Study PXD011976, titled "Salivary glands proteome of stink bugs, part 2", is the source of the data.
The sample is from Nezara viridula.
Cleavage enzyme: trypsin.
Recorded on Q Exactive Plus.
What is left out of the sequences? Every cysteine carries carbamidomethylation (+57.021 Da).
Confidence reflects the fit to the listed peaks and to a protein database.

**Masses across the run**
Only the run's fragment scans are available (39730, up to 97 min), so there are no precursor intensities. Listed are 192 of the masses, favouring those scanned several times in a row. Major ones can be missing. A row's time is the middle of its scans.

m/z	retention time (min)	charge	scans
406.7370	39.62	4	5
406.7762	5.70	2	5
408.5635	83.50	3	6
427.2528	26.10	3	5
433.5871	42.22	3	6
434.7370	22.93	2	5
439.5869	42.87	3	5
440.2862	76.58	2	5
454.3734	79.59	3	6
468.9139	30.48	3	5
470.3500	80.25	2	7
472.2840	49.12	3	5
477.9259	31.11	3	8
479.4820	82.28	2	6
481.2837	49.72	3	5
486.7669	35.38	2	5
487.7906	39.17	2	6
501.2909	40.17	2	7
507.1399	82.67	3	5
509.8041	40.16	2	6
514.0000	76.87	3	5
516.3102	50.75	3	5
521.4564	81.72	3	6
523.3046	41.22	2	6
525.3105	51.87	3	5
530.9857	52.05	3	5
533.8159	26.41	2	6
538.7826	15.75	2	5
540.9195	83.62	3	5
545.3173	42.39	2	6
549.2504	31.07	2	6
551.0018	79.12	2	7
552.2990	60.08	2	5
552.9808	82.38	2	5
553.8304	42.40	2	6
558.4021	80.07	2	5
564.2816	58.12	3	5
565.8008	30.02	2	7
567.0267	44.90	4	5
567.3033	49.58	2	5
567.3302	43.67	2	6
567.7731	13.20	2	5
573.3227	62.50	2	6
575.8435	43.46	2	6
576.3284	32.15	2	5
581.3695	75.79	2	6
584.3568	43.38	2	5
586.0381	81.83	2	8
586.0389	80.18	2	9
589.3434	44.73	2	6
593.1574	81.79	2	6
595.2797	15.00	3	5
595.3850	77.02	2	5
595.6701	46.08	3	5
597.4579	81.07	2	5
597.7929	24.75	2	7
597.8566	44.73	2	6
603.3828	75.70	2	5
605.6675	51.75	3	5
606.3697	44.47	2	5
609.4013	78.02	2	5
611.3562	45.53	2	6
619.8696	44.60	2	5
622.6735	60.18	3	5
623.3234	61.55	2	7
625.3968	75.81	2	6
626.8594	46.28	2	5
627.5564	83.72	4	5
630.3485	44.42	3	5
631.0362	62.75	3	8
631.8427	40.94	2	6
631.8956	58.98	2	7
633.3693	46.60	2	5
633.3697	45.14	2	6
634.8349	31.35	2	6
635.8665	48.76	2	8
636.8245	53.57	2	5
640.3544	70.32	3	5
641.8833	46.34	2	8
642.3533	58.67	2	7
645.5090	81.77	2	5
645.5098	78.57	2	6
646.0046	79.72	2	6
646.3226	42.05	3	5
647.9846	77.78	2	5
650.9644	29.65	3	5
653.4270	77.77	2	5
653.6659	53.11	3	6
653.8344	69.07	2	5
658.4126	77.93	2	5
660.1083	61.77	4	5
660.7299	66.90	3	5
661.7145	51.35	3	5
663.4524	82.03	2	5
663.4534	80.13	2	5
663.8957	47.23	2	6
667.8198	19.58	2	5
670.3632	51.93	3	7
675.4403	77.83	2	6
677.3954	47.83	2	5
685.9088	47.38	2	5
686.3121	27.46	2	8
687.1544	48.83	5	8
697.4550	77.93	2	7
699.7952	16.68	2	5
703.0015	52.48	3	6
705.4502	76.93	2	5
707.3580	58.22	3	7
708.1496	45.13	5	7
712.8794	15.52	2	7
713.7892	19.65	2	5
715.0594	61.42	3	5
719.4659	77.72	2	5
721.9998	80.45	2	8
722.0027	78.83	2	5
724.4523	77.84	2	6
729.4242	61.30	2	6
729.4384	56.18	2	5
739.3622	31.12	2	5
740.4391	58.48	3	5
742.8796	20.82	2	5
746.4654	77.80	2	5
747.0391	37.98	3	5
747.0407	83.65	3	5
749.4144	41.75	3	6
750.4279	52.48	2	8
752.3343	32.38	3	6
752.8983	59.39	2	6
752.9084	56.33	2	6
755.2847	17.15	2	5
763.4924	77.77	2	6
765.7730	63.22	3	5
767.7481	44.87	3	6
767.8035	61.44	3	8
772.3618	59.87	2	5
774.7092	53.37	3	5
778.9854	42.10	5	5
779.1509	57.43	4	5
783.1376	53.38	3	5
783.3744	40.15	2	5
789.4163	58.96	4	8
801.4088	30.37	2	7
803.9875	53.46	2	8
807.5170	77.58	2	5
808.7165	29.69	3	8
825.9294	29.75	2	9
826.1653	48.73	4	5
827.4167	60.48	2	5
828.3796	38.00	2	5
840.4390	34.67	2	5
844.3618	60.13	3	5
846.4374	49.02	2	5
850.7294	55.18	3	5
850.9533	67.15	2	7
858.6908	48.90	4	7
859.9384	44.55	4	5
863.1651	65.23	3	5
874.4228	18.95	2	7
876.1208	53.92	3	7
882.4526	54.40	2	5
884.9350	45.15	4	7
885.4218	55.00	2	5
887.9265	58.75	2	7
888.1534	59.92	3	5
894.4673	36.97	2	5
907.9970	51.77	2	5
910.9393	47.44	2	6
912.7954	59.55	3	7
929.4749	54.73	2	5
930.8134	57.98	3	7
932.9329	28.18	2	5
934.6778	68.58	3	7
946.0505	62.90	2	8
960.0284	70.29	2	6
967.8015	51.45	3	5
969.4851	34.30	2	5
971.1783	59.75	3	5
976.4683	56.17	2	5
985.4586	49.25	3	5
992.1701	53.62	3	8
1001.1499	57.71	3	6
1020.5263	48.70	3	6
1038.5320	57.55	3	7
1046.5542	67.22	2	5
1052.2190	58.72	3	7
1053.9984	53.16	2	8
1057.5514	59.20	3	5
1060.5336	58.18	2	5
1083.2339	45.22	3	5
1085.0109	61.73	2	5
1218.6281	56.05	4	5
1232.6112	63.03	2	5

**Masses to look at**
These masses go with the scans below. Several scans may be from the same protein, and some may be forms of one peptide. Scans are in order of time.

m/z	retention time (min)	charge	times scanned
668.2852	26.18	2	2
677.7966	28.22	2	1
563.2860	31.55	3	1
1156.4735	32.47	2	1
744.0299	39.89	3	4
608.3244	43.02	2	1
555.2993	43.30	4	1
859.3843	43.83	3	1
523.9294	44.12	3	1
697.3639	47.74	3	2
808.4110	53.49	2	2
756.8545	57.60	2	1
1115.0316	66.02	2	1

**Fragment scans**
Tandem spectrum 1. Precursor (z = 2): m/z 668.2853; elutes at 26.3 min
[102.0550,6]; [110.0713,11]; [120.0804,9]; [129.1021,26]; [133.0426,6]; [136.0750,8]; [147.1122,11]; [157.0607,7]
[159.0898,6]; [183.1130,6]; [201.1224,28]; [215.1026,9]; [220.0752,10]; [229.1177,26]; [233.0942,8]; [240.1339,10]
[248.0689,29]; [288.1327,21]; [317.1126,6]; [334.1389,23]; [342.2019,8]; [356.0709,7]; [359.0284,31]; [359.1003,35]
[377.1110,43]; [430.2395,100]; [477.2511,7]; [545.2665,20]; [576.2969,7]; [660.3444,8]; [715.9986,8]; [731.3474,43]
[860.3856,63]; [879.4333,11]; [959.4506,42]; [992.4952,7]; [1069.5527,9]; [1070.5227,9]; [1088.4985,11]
Best candidate: CSEVEWDPTGR
Match confidence: 99%
Also possible: none found
From: Eukaryotic translation initiation factor 3 subunit B (NEZAVI_LOCUS9808, A0A9P0MS38)
Annotated peaks: 102.0550: Imm-E; 133.0426: a1; 159.0898: Imm-W; 201.1224: internal EV-CO; 220.0752: a2; 229.1177: internal EV; 248.0689: b2; 359.1003: b3-H2O; 377.1110: b3; 430.2395: y4; 545.2665: y5; 731.3474: y6; 860.3856: y7; 959.4506: y8; 1088.4985: y9

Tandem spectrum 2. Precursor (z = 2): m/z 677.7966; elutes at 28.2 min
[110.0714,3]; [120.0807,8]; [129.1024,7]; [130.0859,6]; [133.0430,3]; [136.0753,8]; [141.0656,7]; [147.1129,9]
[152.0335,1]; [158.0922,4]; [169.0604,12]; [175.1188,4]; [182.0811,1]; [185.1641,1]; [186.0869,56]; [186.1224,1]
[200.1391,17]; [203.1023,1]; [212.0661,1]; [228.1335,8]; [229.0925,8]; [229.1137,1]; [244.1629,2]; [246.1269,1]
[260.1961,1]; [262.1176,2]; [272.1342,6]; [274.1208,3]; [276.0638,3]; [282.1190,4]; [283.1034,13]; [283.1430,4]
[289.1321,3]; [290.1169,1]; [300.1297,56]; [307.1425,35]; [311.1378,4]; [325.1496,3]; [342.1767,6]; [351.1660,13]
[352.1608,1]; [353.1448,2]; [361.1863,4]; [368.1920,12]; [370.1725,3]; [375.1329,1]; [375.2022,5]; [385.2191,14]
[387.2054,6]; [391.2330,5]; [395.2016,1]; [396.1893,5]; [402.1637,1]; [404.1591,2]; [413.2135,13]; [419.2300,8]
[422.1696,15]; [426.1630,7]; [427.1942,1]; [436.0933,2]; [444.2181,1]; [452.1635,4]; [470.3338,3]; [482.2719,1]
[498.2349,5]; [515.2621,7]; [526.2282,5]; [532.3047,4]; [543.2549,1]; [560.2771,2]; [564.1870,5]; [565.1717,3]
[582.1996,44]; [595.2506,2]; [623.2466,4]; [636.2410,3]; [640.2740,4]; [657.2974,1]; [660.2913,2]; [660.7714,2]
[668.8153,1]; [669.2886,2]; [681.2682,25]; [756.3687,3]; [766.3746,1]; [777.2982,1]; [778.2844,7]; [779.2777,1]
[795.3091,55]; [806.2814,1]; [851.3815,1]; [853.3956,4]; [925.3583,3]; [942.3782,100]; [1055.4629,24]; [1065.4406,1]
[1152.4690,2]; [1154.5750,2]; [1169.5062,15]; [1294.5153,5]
Best candidate: ANNLFNVCDCK
Match confidence: 99%
Also possible: none found
From: Eukaryotic translation initiation factor 3 subunit B (NEZAVI_LOCUS9808, A0A9P0MS38)
Annotated peaks: 120.0807: Imm-F; 129.1024: y1-H2O; 130.0859: y1-NH3; 133.0430: Imm-C(cam); 147.1129: y1; 158.0922: a2; 169.0604: b2-NH3; 186.0869: b2; 200.1391: internal NL-CO; 228.1335: internal NL; 229.0925: internal NN; 262.1176: internal FN; 272.1342: a3; 276.0638: internal CD; 282.1190: b3-H2O; 283.1034: b3-NH3; 289.1321: y2-H2O; 290.1169: y2-NH3; 300.1297: b3; 307.1425: y2; 342.1767: internal NNL; 361.1863: internal FNV; 375.1329: internal VCD; 375.2022: internal NLF; 385.2191: a4; 395.2016: b4-H2O; 396.1893: b4-NH3; 404.1591: y3-H2O; 413.2135: b4; 422.1696: y3; 436.0933: internal CDC; 543.2549: b5-NH3; 560.2771: b5; 564.1870: y4-H2O; 565.1717: y4-NH3; 582.1996: y4; 657.2974: b6-NH3; 669.2886: precursor-NH3++; 681.2682: y5; 756.3687: b7-NH3; 777.2982: y6-H2O; 778.2844: y6-NH3; 795.3091: y6; 925.3583: y7-NH3; 942.3782: y7; 1055.4629: y8; 1152.4690: y9-NH3; 1169.5062: y9

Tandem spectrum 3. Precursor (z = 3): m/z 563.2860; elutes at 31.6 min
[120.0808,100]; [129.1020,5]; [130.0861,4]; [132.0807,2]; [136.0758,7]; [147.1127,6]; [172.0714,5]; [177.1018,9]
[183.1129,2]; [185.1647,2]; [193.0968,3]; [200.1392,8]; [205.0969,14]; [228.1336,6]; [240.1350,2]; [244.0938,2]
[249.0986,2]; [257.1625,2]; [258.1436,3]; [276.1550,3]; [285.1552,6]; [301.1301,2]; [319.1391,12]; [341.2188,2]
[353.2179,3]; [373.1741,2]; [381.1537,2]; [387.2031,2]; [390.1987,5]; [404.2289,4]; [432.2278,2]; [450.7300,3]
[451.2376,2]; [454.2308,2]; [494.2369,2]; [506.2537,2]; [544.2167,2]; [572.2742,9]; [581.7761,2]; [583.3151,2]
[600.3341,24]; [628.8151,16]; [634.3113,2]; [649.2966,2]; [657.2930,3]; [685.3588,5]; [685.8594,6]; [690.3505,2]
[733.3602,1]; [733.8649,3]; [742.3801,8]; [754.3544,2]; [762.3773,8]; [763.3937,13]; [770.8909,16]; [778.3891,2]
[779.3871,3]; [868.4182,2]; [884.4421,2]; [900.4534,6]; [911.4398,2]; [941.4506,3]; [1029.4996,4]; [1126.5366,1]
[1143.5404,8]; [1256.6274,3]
Best candidate: FGNIINEHYPLNEK
Match confidence: 99%
Also possible: none found
From: Eukaryotic translation initiation factor 3 subunit B (NEZAVI_LOCUS9808, A0A9P0MS38)
Annotated peaks: 120.0808: Imm-F; 129.1020: y1-H2O; 130.0861: y1-NH3; 136.0758: Imm-Y; 147.1127: y1; 172.0714: internal GN; 177.1018: a2; 200.1392: internal NI-CO; 205.0969: b2; 228.1336: internal NI; 244.0938: internal NE; 258.1436: y2-H2O; 276.1550: y2; 285.1552: internal GNI; 301.1301: b3-H2O; 319.1391: b3; 341.2188: internal NII; 373.1741: y3-NH3; 381.1537: internal NEH; 390.1987: y3; 404.2289: a4; 432.2278: b4; 450.7300: y7++; 454.2308: internal PLNE; 494.2369: internal INEH; 544.2167: internal NEHY; 572.2742: y9++; 600.3341: y5; 628.8151: y10++; 685.3588: y11++; 685.8594: y11++ isotope; 733.8649: y12-NH3++; 742.3801: y12++; 763.3937: y6; 770.8909: y13++; 900.4534: y7; 1029.4996: y8; 1143.5404: y9; 1256.6274: y10

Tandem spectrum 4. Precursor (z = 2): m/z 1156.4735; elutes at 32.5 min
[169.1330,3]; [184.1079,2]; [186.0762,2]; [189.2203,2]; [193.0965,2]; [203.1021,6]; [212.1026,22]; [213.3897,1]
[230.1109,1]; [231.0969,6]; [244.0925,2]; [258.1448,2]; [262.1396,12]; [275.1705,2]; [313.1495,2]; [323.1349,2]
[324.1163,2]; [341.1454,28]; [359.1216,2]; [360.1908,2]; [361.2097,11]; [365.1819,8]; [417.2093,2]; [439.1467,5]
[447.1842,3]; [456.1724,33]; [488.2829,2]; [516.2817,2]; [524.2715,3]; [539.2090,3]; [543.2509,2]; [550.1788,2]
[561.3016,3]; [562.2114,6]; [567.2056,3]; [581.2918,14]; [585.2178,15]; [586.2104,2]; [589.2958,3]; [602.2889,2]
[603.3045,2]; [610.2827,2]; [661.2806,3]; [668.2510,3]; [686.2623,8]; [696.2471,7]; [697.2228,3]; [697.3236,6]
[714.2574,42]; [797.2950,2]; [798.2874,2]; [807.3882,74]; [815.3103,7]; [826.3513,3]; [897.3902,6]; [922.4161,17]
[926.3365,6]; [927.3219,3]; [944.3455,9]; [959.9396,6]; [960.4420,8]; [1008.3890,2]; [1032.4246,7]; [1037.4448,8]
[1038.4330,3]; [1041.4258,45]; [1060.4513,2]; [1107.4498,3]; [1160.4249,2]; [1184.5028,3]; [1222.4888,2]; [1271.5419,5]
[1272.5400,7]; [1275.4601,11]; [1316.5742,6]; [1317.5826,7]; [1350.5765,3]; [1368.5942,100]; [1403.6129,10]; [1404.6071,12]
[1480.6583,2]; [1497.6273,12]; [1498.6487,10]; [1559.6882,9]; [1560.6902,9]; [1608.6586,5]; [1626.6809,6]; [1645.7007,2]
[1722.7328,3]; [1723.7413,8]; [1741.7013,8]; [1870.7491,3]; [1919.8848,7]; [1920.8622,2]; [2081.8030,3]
Best candidate: TEPNEDEEPSFDDPEGYVDK
Match confidence: 99%
Also possible: none found
From: Eukaryotic translation initiation factor 3 subunit B (NEZAVI_LOCUS9808, A0A9P0MS38)
Annotated peaks: 184.1079: internal PN-CO; 203.1021: a2; 212.1026: internal PN; 231.0969: b2; 244.0925: internal NE; 262.1396: y2; 323.1349: internal EPN-H2O; 341.1454: internal EPN; 359.1216: internal NED; 361.2097: y3; 447.1842: internal PSFD; 456.1724: internal PNED; 524.2715: y4; 562.2114: internal PSFDD; 581.2918: y5; 585.2178: internal PNEDE; 661.2806: internal PEGYVD; 668.2510: b6-H2O; 686.2623: b6; 714.2574: internal PNEDEE; 797.2950: b7-H2O; 807.3882: y7; 815.3103: b7; 922.4161: y8; 926.3365: b8-H2O; 927.3219: b8-NH3; 944.3455: b8; 1032.4246: y18-H2O++; 1037.4448: y9; 1041.4258: y18++; 1184.5028: y10; 1271.5419: y11; 1272.5400: y11 isotope; 1350.5765: y12-H2O; 1368.5942: y12; 1497.6273: y13; 1608.6586: y14-H2O; 1626.6809: y14; 1741.7013: y15; 1870.7491: y16

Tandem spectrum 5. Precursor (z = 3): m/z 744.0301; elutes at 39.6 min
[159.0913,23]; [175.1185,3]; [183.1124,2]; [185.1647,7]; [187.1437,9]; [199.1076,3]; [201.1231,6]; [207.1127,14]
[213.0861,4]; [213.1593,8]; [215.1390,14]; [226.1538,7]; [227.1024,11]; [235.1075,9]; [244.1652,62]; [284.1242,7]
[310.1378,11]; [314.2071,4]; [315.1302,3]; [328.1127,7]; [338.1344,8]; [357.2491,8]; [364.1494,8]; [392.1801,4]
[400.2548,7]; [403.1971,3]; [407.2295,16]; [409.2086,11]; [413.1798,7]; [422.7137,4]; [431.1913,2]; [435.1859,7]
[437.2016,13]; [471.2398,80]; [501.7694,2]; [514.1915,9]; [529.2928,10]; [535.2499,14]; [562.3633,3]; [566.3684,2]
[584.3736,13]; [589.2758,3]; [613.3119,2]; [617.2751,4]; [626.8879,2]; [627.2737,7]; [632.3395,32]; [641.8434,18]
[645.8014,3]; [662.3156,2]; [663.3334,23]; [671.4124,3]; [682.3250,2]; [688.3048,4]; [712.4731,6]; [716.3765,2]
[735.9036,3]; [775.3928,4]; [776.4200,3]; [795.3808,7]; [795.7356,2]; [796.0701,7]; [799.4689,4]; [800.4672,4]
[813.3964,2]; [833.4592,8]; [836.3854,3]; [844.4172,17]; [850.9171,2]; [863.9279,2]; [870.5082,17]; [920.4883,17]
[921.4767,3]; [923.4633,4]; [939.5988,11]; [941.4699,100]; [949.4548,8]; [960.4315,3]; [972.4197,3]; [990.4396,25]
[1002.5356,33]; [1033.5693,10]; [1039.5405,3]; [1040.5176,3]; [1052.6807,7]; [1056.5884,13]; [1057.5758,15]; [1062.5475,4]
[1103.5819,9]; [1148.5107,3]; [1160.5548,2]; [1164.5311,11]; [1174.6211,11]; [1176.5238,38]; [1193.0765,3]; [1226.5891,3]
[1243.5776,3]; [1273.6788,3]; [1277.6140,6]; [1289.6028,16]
Best candidate: KYEEIPDDWIPPDPQPYK
Match confidence: 80%
Also possible: KYEEIPDDWIPPDPQYPK (confidence 10%)
From: Eukaryotic translation initiation factor 3 subunit B (NEZAVI_LOCUS9808, A0A9P0MS38), if the peptide is right
Annotated peaks for the leading candidate: 159.0913: Imm-W; 310.1378: internal PPD; 328.1127: internal PDD; 403.1971: b3-H2O; 407.2295: y3; 422.7137: y7++; 471.2398: y8++; 514.1915: internal PDDW; 535.2499: internal PPDPQ; 627.2737: internal PDDWI; 632.3395: y5; 663.3334: b5; 844.4172: y7; 923.4633: y8-H2O; 941.4699: y8; 990.4396: b8; 1176.5238: b9; 1289.6028: b10
Probable second peptide in the scan: FGPEWAQNTVIPK (2+, m/z 743.89): 244.1652: y2; 357.2491: y3; 431.1913: b4; 617.2751: b5; 671.4124: y6; 688.3048: b6; 799.4689: y7; 870.5082: y8; 1056.5884: y9

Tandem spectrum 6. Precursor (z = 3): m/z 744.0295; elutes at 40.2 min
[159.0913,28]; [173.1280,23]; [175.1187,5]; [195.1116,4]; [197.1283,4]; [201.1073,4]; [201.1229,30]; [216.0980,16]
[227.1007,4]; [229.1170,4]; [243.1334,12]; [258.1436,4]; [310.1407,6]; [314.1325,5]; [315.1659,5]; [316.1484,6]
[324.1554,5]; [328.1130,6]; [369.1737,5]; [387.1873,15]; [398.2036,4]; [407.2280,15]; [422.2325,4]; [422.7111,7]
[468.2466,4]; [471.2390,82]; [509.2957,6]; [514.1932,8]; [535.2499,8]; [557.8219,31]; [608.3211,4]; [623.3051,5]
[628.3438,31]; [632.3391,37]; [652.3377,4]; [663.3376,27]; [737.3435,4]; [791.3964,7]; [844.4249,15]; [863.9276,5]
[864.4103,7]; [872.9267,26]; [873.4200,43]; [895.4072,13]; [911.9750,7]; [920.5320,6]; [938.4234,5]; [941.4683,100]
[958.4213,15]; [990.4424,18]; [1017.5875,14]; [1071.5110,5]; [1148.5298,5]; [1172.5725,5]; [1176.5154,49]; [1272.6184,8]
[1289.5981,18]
Best candidate: KYEEIPDDWIPPDPQPYK
Match confidence: 90%
Also possible: none found
From: Eukaryotic translation initiation factor 3 subunit B (NEZAVI_LOCUS9808, A0A9P0MS38)
Annotated peaks: 159.0913: Imm-W; 195.1116: internal PP; 243.1334: internal EI; 310.1407: internal PPD; 328.1130: internal PDD; 407.2280: y3; 422.7111: y7++; 471.2390: y8++; 514.1932: internal PDDW; 535.2499: internal PPDPQ; 632.3391: y5; 663.3376: b5; 844.4249: y7; 941.4683: y8; 990.4424: b8; 1148.5298: a9; 1176.5154: b9; 1289.5981: b10

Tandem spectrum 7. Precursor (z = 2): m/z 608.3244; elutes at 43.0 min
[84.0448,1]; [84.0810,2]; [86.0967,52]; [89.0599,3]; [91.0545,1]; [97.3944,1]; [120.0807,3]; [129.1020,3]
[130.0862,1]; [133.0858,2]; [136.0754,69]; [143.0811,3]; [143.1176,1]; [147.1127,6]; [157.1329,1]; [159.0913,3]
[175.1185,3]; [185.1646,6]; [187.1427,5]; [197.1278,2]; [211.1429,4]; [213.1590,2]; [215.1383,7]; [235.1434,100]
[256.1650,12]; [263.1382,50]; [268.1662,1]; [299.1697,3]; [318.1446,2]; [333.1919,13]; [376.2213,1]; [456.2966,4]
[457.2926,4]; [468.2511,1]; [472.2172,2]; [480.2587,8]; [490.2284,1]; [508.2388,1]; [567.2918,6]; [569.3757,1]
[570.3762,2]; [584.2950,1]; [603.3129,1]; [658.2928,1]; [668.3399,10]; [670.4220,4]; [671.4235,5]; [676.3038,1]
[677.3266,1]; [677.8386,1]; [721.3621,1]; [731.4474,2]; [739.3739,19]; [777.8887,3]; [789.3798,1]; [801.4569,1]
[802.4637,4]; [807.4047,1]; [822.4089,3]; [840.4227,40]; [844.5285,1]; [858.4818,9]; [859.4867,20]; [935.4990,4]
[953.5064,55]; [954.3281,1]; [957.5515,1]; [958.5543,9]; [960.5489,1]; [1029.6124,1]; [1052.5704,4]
Best candidate: YVITATSFWK
Match confidence: 99%
Also possible: none found
From: Eukaryotic translation initiation factor 3 subunit B (NEZAVI_LOCUS9808, A0A9P0MS38)
Annotated peaks: 84.0810: Imm-K-NH3; 86.0967: Imm-L/I; 120.0807: Imm-F; 129.1020: y1-H2O; 130.0862: y1-NH3; 136.0754: Imm-Y; 147.1127: y1; 159.0913: Imm-W; 185.1646: internal VI-CO; 187.1427: internal IT-CO; 197.1278: internal IT-H2O; 213.1590: internal VI; 215.1383: internal IT; 235.1434: a2; 263.1382: b2; 333.1919: y2; 376.2213: b3; 468.2511: y8-H2O++; 480.2587: y3; 567.2918: y4; 668.3399: y5; 721.3621: y6-H2O; 739.3739: y6; 822.4089: y7-H2O; 840.4227: y7; 935.4990: y8-H2O; 953.5064: y8; 1052.5704: y9

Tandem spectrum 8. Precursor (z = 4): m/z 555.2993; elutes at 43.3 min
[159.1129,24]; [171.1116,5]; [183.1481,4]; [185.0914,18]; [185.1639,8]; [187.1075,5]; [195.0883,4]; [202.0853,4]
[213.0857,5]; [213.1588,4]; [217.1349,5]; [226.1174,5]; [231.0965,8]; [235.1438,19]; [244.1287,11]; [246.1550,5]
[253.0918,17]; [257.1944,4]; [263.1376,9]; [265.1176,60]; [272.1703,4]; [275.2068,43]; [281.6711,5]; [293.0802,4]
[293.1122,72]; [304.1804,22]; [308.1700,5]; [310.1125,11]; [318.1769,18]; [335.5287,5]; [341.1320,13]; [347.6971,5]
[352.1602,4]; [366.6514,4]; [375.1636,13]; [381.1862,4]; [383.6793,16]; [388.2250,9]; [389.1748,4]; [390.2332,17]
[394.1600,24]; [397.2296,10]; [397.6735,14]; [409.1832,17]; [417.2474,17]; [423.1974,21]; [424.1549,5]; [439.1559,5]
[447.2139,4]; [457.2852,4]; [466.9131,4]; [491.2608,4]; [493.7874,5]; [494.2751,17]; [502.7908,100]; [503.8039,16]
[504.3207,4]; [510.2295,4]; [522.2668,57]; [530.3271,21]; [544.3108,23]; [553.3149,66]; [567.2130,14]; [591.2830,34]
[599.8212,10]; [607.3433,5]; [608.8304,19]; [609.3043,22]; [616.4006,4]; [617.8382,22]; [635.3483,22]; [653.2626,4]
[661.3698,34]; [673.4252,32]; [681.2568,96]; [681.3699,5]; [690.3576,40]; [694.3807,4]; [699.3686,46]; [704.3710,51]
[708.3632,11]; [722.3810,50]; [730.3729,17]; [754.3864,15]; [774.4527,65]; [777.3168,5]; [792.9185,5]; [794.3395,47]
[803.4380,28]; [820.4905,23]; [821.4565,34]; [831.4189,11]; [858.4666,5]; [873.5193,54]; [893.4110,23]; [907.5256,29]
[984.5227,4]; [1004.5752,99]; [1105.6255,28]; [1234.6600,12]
Best candidate: IGHDVLSVYETPSFGLLDKK
Match confidence: 99%
Also possible: none found
From: Eukaryotic translation initiation factor 3 subunit B (NEZAVI_LOCUS9808, A0A9P0MS38)
Annotated peaks: 171.1116: b2; 185.0914: internal PS; 185.1639: internal VL-CO; 187.1075: y3-NH3++; 195.0883: internal GH; 213.0857: internal ET-H2O; 213.1588: internal VL; 231.0965: internal ET; 235.1438: internal VY-CO; 244.1287: internal DK; 253.0918: internal HD; 257.1944: y2-H2O; 263.1376: internal VY; 265.1176: internal YE-CO; 275.2068: y2; 293.1122: internal YE; 308.1700: b3; 310.1125: internal GHD; 318.1769: b6++; 335.5287: y9+++; 352.1602: internal HDV; 390.2332: y3; 394.1600: internal YET; 409.1832: internal GHDV; 423.1974: b4; 493.7874: y9-H2O++; 494.2751: y9-NH3++; 502.7908: y9++; 522.2668: b5; 544.3108: y10-H2O++; 553.3149: y10++; 608.8304: y11-H2O++; 616.4006: y5; 617.8382: y11++; 635.3483: b6; 673.4252: y6; 690.3576: y12-H2O++; 699.3686: y12++; 704.3710: b7-H2O; 722.3810: b7; 803.4380: b8-H2O; 820.4905: y7; 821.4565: b8; 907.5256: y8; 984.5227: b9; 1004.5752: y9; 1105.6255: y10; 1234.6600: y11

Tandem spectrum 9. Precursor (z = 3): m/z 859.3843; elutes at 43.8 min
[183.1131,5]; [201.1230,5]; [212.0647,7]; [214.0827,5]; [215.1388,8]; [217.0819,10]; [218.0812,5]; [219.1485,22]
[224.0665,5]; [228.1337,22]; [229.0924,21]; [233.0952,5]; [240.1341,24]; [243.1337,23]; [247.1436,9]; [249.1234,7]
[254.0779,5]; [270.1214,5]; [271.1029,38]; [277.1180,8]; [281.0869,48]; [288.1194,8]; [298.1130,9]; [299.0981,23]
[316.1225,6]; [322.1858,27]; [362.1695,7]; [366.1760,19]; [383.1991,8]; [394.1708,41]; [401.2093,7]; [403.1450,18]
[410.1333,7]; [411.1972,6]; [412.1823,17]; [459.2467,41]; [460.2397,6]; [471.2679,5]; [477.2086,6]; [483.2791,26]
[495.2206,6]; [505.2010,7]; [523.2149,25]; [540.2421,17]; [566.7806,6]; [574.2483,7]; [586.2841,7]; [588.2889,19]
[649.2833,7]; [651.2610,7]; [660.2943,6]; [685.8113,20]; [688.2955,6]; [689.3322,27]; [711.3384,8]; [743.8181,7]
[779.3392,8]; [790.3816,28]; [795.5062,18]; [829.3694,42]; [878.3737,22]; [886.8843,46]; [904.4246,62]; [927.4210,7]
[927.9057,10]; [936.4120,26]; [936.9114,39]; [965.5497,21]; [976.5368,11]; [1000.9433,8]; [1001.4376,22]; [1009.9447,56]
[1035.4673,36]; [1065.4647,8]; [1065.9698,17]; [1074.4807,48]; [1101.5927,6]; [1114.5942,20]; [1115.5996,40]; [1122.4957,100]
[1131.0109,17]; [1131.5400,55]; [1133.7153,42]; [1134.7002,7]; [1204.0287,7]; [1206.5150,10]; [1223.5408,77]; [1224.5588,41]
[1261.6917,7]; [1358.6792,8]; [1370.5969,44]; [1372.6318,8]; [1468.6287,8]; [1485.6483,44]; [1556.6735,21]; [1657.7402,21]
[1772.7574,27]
Best candidate: GNGSLEFVDTADFTSMNTTEHFR
Match confidence: 98%
Also possible: none found
From: Eukaryotic translation initiation factor 3 subunit B (NEZAVI_LOCUS9808, A0A9P0MS38)
Annotated peaks: 183.1131: internal SL-H2O; 201.1230: internal SL; 212.0647: b3-NH3; 215.1388: internal LE-CO; 217.0819: internal DT; 219.1485: internal FV-CO; 229.0924: b3; 243.1337: internal LE; 247.1436: internal FV; 249.1234: internal FT; 277.1180: internal EF; 288.1194: internal DTA; 298.1130: b4-H2O; 299.0981: b4-NH3; 316.1225: b4; 322.1858: y2; 362.1695: internal FVD; 403.1450: internal DTAD; 411.1972: b5-H2O; 412.1823: b5-NH3; 459.2467: y3; 540.2421: b6-H2O; 588.2889: y4; 685.8113: y11++; 688.2955: b7-NH3; 689.3322: y5; 790.3816: y6; 829.3694: y14++; 878.3737: y15-NH3++; 886.8843: y15++; 904.4246: y7; 927.4210: y16-H2O++; 927.9057: y16-NH3++; 936.4120: y16++; 936.9114: y16++ isotope; 1000.9433: y17-H2O++; 1001.4376: y17-NH3++; 1009.9447: y17++; 1035.4673: y8; 1065.4647: y18-H2O++; 1065.9698: y18-NH3++; 1074.4807: y18++; 1122.4957: y9; 1131.0109: y19++; 1206.5150: b12; 1223.5408: y10; 1370.5969: y11; 1468.6287: y12-NH3; 1485.6483: y12; 1556.6735: y13; 1657.7402: y14; 1772.7574: y15

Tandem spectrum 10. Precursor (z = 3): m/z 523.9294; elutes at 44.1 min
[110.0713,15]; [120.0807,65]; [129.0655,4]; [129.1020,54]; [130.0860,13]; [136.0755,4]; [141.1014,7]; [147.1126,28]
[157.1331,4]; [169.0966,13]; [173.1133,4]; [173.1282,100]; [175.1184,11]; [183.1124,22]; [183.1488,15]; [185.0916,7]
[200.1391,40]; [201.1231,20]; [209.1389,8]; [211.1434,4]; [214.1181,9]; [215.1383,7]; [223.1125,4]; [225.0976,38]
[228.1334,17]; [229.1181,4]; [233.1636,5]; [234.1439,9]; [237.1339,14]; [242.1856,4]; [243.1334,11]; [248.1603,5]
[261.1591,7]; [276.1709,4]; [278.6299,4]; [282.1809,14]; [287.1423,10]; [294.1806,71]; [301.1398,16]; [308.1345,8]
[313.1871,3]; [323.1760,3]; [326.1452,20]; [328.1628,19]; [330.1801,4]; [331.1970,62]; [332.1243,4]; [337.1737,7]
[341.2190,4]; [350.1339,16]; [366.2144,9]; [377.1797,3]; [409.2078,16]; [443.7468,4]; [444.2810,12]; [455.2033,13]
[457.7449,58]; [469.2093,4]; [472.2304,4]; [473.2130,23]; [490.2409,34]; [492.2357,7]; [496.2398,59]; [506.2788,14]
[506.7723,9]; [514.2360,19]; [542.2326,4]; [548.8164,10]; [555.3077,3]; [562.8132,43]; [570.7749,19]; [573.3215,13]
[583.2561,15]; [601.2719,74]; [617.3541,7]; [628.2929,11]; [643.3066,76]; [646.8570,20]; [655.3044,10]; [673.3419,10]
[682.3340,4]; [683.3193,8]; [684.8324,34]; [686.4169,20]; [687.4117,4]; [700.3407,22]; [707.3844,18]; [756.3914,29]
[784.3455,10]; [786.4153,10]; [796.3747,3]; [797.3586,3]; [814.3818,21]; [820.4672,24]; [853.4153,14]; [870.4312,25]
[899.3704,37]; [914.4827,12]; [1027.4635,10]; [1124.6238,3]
Best candidate: SHTFQVNLFSDFK
Match confidence: 99%
Also possible: none found
From: Eukaryotic translation initiation factor 3 subunit B (NEZAVI_LOCUS9808, A0A9P0MS38)
Annotated peaks: 110.0713: Imm-H; 120.0807: Imm-F; 129.1020: y1-H2O; 130.0860: y1-NH3; 147.1126: y1; 225.0976: b2; 276.1709: y2-H2O; 294.1806: y2; 301.1398: b5++; 308.1345: b3-H2O; 326.1452: b3; 332.1243: internal FSD-H2O; 350.1339: internal FSD; 377.1797: internal TFQ; 409.2078: y3; 455.2033: b4-H2O; 473.2130: b4; 496.2398: y4; 514.2360: internal HTFQ; 583.2561: b5-H2O; 601.2719: b5; 643.3066: y5; 673.3419: y11++; 682.3340: b6-H2O; 683.3193: b6-NH3; 700.3407: b6; 756.3914: y6; 796.3747: b7-H2O; 797.3586: b7-NH3; 814.3818: b7; 853.4153: y7-NH3; 870.4312: y7
Probable second peptide in the scan: HVIDAHIQPIPAILEIPSK (4+, m/z 523.56): 234.1439: y2; 237.1339: b2; 331.1970: y3; 444.2810: y4; 573.3215: y5; 914.4827: b8; 1124.6238: b10

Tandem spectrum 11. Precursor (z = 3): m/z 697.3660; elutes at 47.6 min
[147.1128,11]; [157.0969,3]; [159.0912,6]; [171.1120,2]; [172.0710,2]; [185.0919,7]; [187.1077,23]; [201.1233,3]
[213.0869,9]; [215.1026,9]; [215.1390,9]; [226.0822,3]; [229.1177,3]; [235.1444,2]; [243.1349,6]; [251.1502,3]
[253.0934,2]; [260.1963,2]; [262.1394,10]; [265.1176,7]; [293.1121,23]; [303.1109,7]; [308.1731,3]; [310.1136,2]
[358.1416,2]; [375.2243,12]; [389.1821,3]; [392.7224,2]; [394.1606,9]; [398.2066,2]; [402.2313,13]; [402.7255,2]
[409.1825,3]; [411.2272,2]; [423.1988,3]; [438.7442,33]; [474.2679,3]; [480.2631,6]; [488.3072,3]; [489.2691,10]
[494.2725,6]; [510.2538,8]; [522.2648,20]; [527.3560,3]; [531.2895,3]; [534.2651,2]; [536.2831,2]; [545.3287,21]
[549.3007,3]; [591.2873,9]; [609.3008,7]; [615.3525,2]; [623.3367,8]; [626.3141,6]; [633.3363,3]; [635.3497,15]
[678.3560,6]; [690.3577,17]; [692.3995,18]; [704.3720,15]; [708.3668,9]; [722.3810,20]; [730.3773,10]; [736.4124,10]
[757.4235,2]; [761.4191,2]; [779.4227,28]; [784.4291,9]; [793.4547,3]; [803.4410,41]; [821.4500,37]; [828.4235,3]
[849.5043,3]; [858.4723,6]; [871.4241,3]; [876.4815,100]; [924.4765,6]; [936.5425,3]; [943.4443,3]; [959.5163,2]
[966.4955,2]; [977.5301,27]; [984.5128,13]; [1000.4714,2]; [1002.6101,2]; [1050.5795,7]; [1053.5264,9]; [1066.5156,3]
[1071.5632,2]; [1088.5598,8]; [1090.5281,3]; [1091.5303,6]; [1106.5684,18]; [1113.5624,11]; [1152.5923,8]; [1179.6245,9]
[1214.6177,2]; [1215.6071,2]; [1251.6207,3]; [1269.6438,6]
Compared with scan 8, the neutral mass is about 128.09 Da lighter. The peaks in common include scan 8's b2, b3, b4, b5, b6, b7, b8 and b9. Shifted by that mass: scan 8's y2 to 147.1128 (y1 here), y3 to 262.1394 (y2 here), y5 to 488.3072 (y4 here), y6 to 545.3287 (y5 here), y7 to 692.3995 (y6 here).
Best candidate: IGHDVLSVYETPSFGLLDK
Match confidence: 99%
Also possible: none found
From: Eukaryotic translation initiation factor 3 subunit B (NEZAVI_LOCUS9808, A0A9P0MS38)
Annotated peaks: 147.1128: y1; 157.0969: internal PS-CO; 171.1120: b2; 185.0919: internal PS; 187.1077: internal SV; 201.1233: internal LS; 215.1026: internal DV; 229.1177: internal LD; 253.0934: internal HD; 262.1394: y2; 265.1176: internal YE-CO; 293.1121: internal YE; 308.1731: b3; 310.1136: internal GHD; 375.2243: y3; 389.1821: internal PSFG; 394.1606: internal YET; 409.1825: internal GHDV; 411.2272: b8++; 423.1988: b4; 438.7442: y8++; 480.2631: y9-H2O++; 488.3072: y4; 489.2691: y9++; 494.2725: a5; 522.2648: b5; 545.3287: y5; 615.3525: internal PSFGLL; 626.3141: y11-H2O++; 635.3497: b6; 692.3995: y6; 704.3720: b7-H2O; 722.3810: b7; 761.4191: y7-H2O; 779.4227: y7; 793.4547: a8; 803.4410: b8-H2O; 821.4500: b8; 858.4723: y8-H2O; 876.4815: y8; 959.5163: y9-H2O; 966.4955: b9-H2O; 977.5301: y9; 984.5128: b9; 1088.5598: y10-H2O; 1106.5684: y10; 1113.5624: b10; 1214.6177: b11; 1251.6207: y11-H2O; 1269.6438: y11

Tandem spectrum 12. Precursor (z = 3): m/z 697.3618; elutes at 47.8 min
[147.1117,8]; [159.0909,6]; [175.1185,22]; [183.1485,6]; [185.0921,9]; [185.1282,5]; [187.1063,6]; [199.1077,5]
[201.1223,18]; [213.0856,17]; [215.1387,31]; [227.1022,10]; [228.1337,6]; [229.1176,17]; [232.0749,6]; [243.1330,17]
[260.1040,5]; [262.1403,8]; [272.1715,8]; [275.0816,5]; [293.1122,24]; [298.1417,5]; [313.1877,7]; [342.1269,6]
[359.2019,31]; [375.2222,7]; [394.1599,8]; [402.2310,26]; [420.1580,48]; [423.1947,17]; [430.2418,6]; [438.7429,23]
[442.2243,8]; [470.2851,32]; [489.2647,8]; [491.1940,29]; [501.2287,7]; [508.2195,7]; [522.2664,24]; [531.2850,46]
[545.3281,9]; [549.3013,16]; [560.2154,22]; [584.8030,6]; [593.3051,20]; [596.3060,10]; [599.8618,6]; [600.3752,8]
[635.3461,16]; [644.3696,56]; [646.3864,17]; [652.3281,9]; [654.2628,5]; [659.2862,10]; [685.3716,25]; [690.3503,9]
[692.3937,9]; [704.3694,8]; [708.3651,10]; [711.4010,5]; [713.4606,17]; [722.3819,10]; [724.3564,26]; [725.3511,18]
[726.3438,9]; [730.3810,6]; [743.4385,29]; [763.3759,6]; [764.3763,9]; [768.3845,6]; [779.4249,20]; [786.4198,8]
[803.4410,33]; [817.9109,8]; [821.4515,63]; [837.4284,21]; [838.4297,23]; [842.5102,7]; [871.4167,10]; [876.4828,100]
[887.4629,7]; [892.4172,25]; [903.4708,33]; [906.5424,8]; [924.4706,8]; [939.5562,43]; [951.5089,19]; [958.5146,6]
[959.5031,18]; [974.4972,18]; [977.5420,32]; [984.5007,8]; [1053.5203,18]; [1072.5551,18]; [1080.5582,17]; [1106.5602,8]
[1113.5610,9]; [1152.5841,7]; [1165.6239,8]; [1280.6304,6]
The same precursor as scan 11 and at about the same time. Recurring here: that scan's y5, y6, y7, y8, y8++, y9, y9++ and y10.
Best candidate: IGHDVLSVYETPSFGLLDK
Match confidence: 99%
Also possible: none found
From: Eukaryotic translation initiation factor 3 subunit B (NEZAVI_LOCUS9808, A0A9P0MS38)
Annotated peaks: 147.1117: y1; 262.1403: y2; 375.2222: y3; 394.1599: internal YET; 402.2310: b8-H2O++; 423.1947: b4; 438.7429: y8++; 489.2647: y9++; 522.2664: b5; 545.3281: y5; 635.3461: b6; 692.3937: y6; 704.3694: b7-H2O; 722.3819: b7; 764.3763: b14-H2O++; 779.4249: y7; 803.4410: b8-H2O; 821.4515: b8; 876.4828: y8; 959.5031: y9-H2O; 977.5420: y9; 984.5007: b9; 1106.5602: y10; 1113.5610: b10

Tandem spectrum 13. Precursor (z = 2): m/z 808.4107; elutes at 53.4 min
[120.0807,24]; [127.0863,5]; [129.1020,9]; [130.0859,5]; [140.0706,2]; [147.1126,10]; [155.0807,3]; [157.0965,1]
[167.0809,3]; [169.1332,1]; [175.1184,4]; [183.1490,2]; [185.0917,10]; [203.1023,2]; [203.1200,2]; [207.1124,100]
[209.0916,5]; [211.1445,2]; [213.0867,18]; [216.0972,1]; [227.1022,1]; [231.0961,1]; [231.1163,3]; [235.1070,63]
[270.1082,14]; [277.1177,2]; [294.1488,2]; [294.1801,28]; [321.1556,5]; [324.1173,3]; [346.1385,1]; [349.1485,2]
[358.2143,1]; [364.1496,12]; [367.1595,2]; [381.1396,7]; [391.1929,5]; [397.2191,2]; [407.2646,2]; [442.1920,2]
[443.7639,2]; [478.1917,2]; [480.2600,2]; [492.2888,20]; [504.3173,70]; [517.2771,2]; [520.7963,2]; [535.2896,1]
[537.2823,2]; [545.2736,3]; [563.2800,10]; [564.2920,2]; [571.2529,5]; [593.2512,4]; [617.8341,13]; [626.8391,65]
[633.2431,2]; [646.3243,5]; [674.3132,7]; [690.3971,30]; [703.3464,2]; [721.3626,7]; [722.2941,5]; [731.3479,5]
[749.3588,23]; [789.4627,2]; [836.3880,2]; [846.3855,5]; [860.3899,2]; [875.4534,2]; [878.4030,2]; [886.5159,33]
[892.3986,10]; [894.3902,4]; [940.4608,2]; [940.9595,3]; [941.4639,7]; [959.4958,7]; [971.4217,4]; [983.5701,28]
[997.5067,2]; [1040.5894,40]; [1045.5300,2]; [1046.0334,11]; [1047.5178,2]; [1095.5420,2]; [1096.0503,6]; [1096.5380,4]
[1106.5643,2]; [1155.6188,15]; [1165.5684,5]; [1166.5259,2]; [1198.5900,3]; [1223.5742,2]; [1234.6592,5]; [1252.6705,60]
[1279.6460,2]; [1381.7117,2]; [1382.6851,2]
Best candidate: SFEPDGPPVWPIFK
Match confidence: 99%
Also possible: none found
From: Eukaryotic translation initiation factor 3 subunit B (NEZAVI_LOCUS9808, A0A9P0MS38)
Annotated peaks: 120.0807: Imm-F; 127.0863: internal GP-CO; 129.1020: y1-H2O; 130.0859: y1-NH3; 147.1126: y1; 155.0807: internal GP; 183.1490: internal PI-CO; 185.0917: internal PD-CO; 207.1124: a2; 209.0916: internal EP-H2O; 211.1445: internal PI; 213.0867: internal PD; 227.1022: internal EP; 235.1070: b2; 270.1082: internal PDG; 277.1177: internal FE; 294.1801: y2; 346.1385: b3-H2O; 358.2143: internal PIF; 364.1496: b3; 367.1595: internal PDGP; 407.2646: y3; 443.7639: y7++; 480.2600: internal PPVW; 492.2888: y8++; 504.3173: y4; 520.7963: y9++; 563.2800: internal PDGPPV; 617.8341: y11-H2O++; 626.8391: y11++; 690.3971: y5; 789.4627: y6; 886.5159: y7; 983.5701: y8; 1040.5894: y9; 1155.6188: y10; 1234.6592: y11-H2O; 1252.6705: y11; 1381.7117: y12

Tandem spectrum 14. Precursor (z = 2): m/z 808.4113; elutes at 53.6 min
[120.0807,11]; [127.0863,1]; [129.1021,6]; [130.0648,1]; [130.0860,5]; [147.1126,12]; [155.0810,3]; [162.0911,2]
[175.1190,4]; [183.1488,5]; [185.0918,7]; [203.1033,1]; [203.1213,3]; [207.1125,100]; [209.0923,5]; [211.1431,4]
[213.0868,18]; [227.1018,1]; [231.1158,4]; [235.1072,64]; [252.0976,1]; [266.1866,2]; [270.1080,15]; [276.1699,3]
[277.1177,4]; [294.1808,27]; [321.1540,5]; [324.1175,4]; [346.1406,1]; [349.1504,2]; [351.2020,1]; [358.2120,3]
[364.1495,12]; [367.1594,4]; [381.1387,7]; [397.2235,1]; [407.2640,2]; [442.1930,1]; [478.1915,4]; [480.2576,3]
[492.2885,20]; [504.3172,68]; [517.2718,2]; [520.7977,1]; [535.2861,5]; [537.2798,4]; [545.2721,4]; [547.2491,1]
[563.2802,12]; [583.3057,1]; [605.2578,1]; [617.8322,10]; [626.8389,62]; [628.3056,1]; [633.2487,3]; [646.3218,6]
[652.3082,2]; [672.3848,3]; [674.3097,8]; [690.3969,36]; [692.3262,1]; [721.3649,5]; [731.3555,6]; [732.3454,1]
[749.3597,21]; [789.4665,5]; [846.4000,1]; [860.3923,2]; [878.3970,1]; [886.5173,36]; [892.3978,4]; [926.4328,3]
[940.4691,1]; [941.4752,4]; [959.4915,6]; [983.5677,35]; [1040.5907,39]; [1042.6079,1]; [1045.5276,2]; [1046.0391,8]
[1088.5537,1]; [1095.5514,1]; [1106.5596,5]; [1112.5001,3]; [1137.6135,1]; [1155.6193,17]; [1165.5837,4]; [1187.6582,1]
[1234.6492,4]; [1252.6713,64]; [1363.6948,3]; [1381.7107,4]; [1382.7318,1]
Same precursor as scan 13 and at about the same time. Shared peaks include scan 13's y8, y8++, y9, y9++, y10, y11, y11++ and y12.
Best candidate: SFEPDGPPVWPIFK
Match confidence: 99%
Also possible: none found
From: Eukaryotic translation initiation factor 3 subunit B (NEZAVI_LOCUS9808, A0A9P0MS38)
Annotated peaks: 120.0807: Imm-F; 127.0863: internal GP-CO; 129.1021: y1-H2O; 130.0860: y1-NH3; 147.1126: y1; 155.0810: internal GP; 183.1488: internal PI-CO; 185.0918: internal PD-CO; 207.1125: a2; 209.0923: internal EP-H2O; 211.1431: internal PI; 213.0868: internal PD; 227.1018: internal EP; 235.1072: b2; 270.1080: internal PDG; 276.1699: y2-H2O; 277.1177: internal FE; 294.1808: y2; 346.1406: b3-H2O; 351.2020: internal GPPV; 358.2120: internal PIF; 364.1495: b3; 367.1594: internal PDGP; 397.2235: internal WPI; 407.2640: y3; 480.2576: internal PPVW; 492.2885: y8++; 504.3172: y4; 520.7977: y9++; 563.2802: internal PDGPPV; 605.2578: a6; 617.8322: y11-H2O++; 626.8389: y11++; 633.2487: b6; 690.3969: y5; 789.4665: y6; 886.5173: y7; 926.4328: b9; 983.5677: y8; 1040.5907: y9; 1112.5001: b10; 1137.6135: y10-H2O; 1155.6193: y10; 1234.6492: y11-H2O; 1252.6713: y11; 1363.6948: y12-H2O; 1381.7107: y12

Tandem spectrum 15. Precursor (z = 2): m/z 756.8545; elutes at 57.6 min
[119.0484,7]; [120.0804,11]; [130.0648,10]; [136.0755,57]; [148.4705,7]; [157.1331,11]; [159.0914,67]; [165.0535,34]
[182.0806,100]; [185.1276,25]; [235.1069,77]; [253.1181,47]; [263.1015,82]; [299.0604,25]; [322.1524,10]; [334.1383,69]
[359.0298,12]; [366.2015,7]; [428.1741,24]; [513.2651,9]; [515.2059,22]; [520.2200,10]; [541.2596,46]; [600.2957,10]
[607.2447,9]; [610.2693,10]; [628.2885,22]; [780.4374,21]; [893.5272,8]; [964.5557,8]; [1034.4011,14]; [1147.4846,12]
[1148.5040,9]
Best candidate: DFAWSPTDNILAY
Match confidence: 99%
Also possible: none found
From: Eukaryotic translation initiation factor 3 subunit B (NEZAVI_LOCUS9808, A0A9P0MS38)
Annotated peaks: 120.0804: Imm-F; 136.0755: Imm-Y; 157.1331: internal LA-CO; 159.0914: Imm-W; 182.0806: y1; 185.1276: internal LA; 235.1069: a2; 253.1181: y2; 263.1015: b2; 334.1383: b3; 366.2015: y3; 428.1741: internal PTDN; 520.2200: b4; 541.2596: internal PTDNI; 607.2447: b5; 1034.4011: b9; 1147.4846: b10

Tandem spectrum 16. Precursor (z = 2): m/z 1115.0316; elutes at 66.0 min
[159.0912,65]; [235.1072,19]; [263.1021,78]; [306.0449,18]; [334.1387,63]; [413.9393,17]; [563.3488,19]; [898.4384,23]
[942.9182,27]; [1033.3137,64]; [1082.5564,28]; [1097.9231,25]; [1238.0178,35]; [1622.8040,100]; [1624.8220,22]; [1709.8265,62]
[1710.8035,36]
Relative to scan 15, the neutral mass is about 716.35 Da heavier. Recurring here: scan 15's b2 and b3. Shifted by that mass: scan 15's y1 to 898.4384 (y7 here), y3 to 1082.5564 (y9 here).
Best candidate: DFAWSPTDNILAYWVSESK
Match confidence: 90%
Also possible: none found
From: Eukaryotic translation initiation factor 3 subunit B (NEZAVI_LOCUS9808, A0A9P0MS38)
Annotated peaks: 159.0912: Imm-W; 235.1072: a2; 263.1021: b2; 334.1387: b3; 898.4384: y7; 1082.5564: y9; 1622.8040: y14; 1709.8265: y15

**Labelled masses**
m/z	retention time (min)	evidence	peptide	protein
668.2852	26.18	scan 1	CSEVEWDPTGR	Eukaryotic translation initiation factor 3 subunit B (A0A9P0MS38)
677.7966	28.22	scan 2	ANNLFNVCDCK	Eukaryotic translation initiation factor 3 subunit B (A0A9P0MS38)
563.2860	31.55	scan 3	FGNIINEHYPLNEK	Eukaryotic translation initiation factor 3 subunit B (A0A9P0MS38)
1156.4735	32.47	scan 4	TEPNEDEEPSFDDPEGYVDK	Eukaryotic translation initiation factor 3 subunit B (A0A9P0MS38)
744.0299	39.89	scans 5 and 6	KYEEIPDDWIPPDPQPYK	Eukaryotic translation initiation factor 3 subunit B (A0A9P0MS38)
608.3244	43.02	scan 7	YVITATSFWK	Eukaryotic translation initiation factor 3 subunit B (A0A9P0MS38)
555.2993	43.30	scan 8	IGHDVLSVYETPSFGLLDKK	Eukaryotic translation initiation factor 3 subunit B (A0A9P0MS38)
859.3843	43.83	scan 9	GNGSLEFVDTADFTSMNTTEHFR	Eukaryotic translation initiation factor 3 subunit B (A0A9P0MS38)
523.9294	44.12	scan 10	SHTFQVNLFSDFK	Eukaryotic translation initiation factor 3 subunit B (A0A9P0MS38)
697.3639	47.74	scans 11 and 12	IGHDVLSVYETPSFGLLDK	Eukaryotic translation initiation factor 3 subunit B (A0A9P0MS38)
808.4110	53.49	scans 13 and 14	SFEPDGPPVWPIFK	Eukaryotic translation initiation factor 3 subunit B (A0A9P0MS38)
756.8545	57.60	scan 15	DFAWSPTDNILAY	Eukaryotic translation initiation factor 3 subunit B (A0A9P0MS38)
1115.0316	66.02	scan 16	DFAWSPTDNILAYWVSESK	Eukaryotic translation initiation factor 3 subunit B (A0A9P0MS38)

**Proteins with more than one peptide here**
- Scans 1, 2, 3, 4, 6, 7, 8, 9, 10, 11, 12, 13, 14, 15 and 16: 13 peptides of Eukaryotic translation initiation factor 3 subunit B (NEZAVI_LOCUS9808, A0A9P0MS38). These scans cover residues 22-41, 93-106, 138-168, 296-309, 320-339, 348-366, 385-395 and 517-560 of its 697 residues. Scan 5 may belong here too.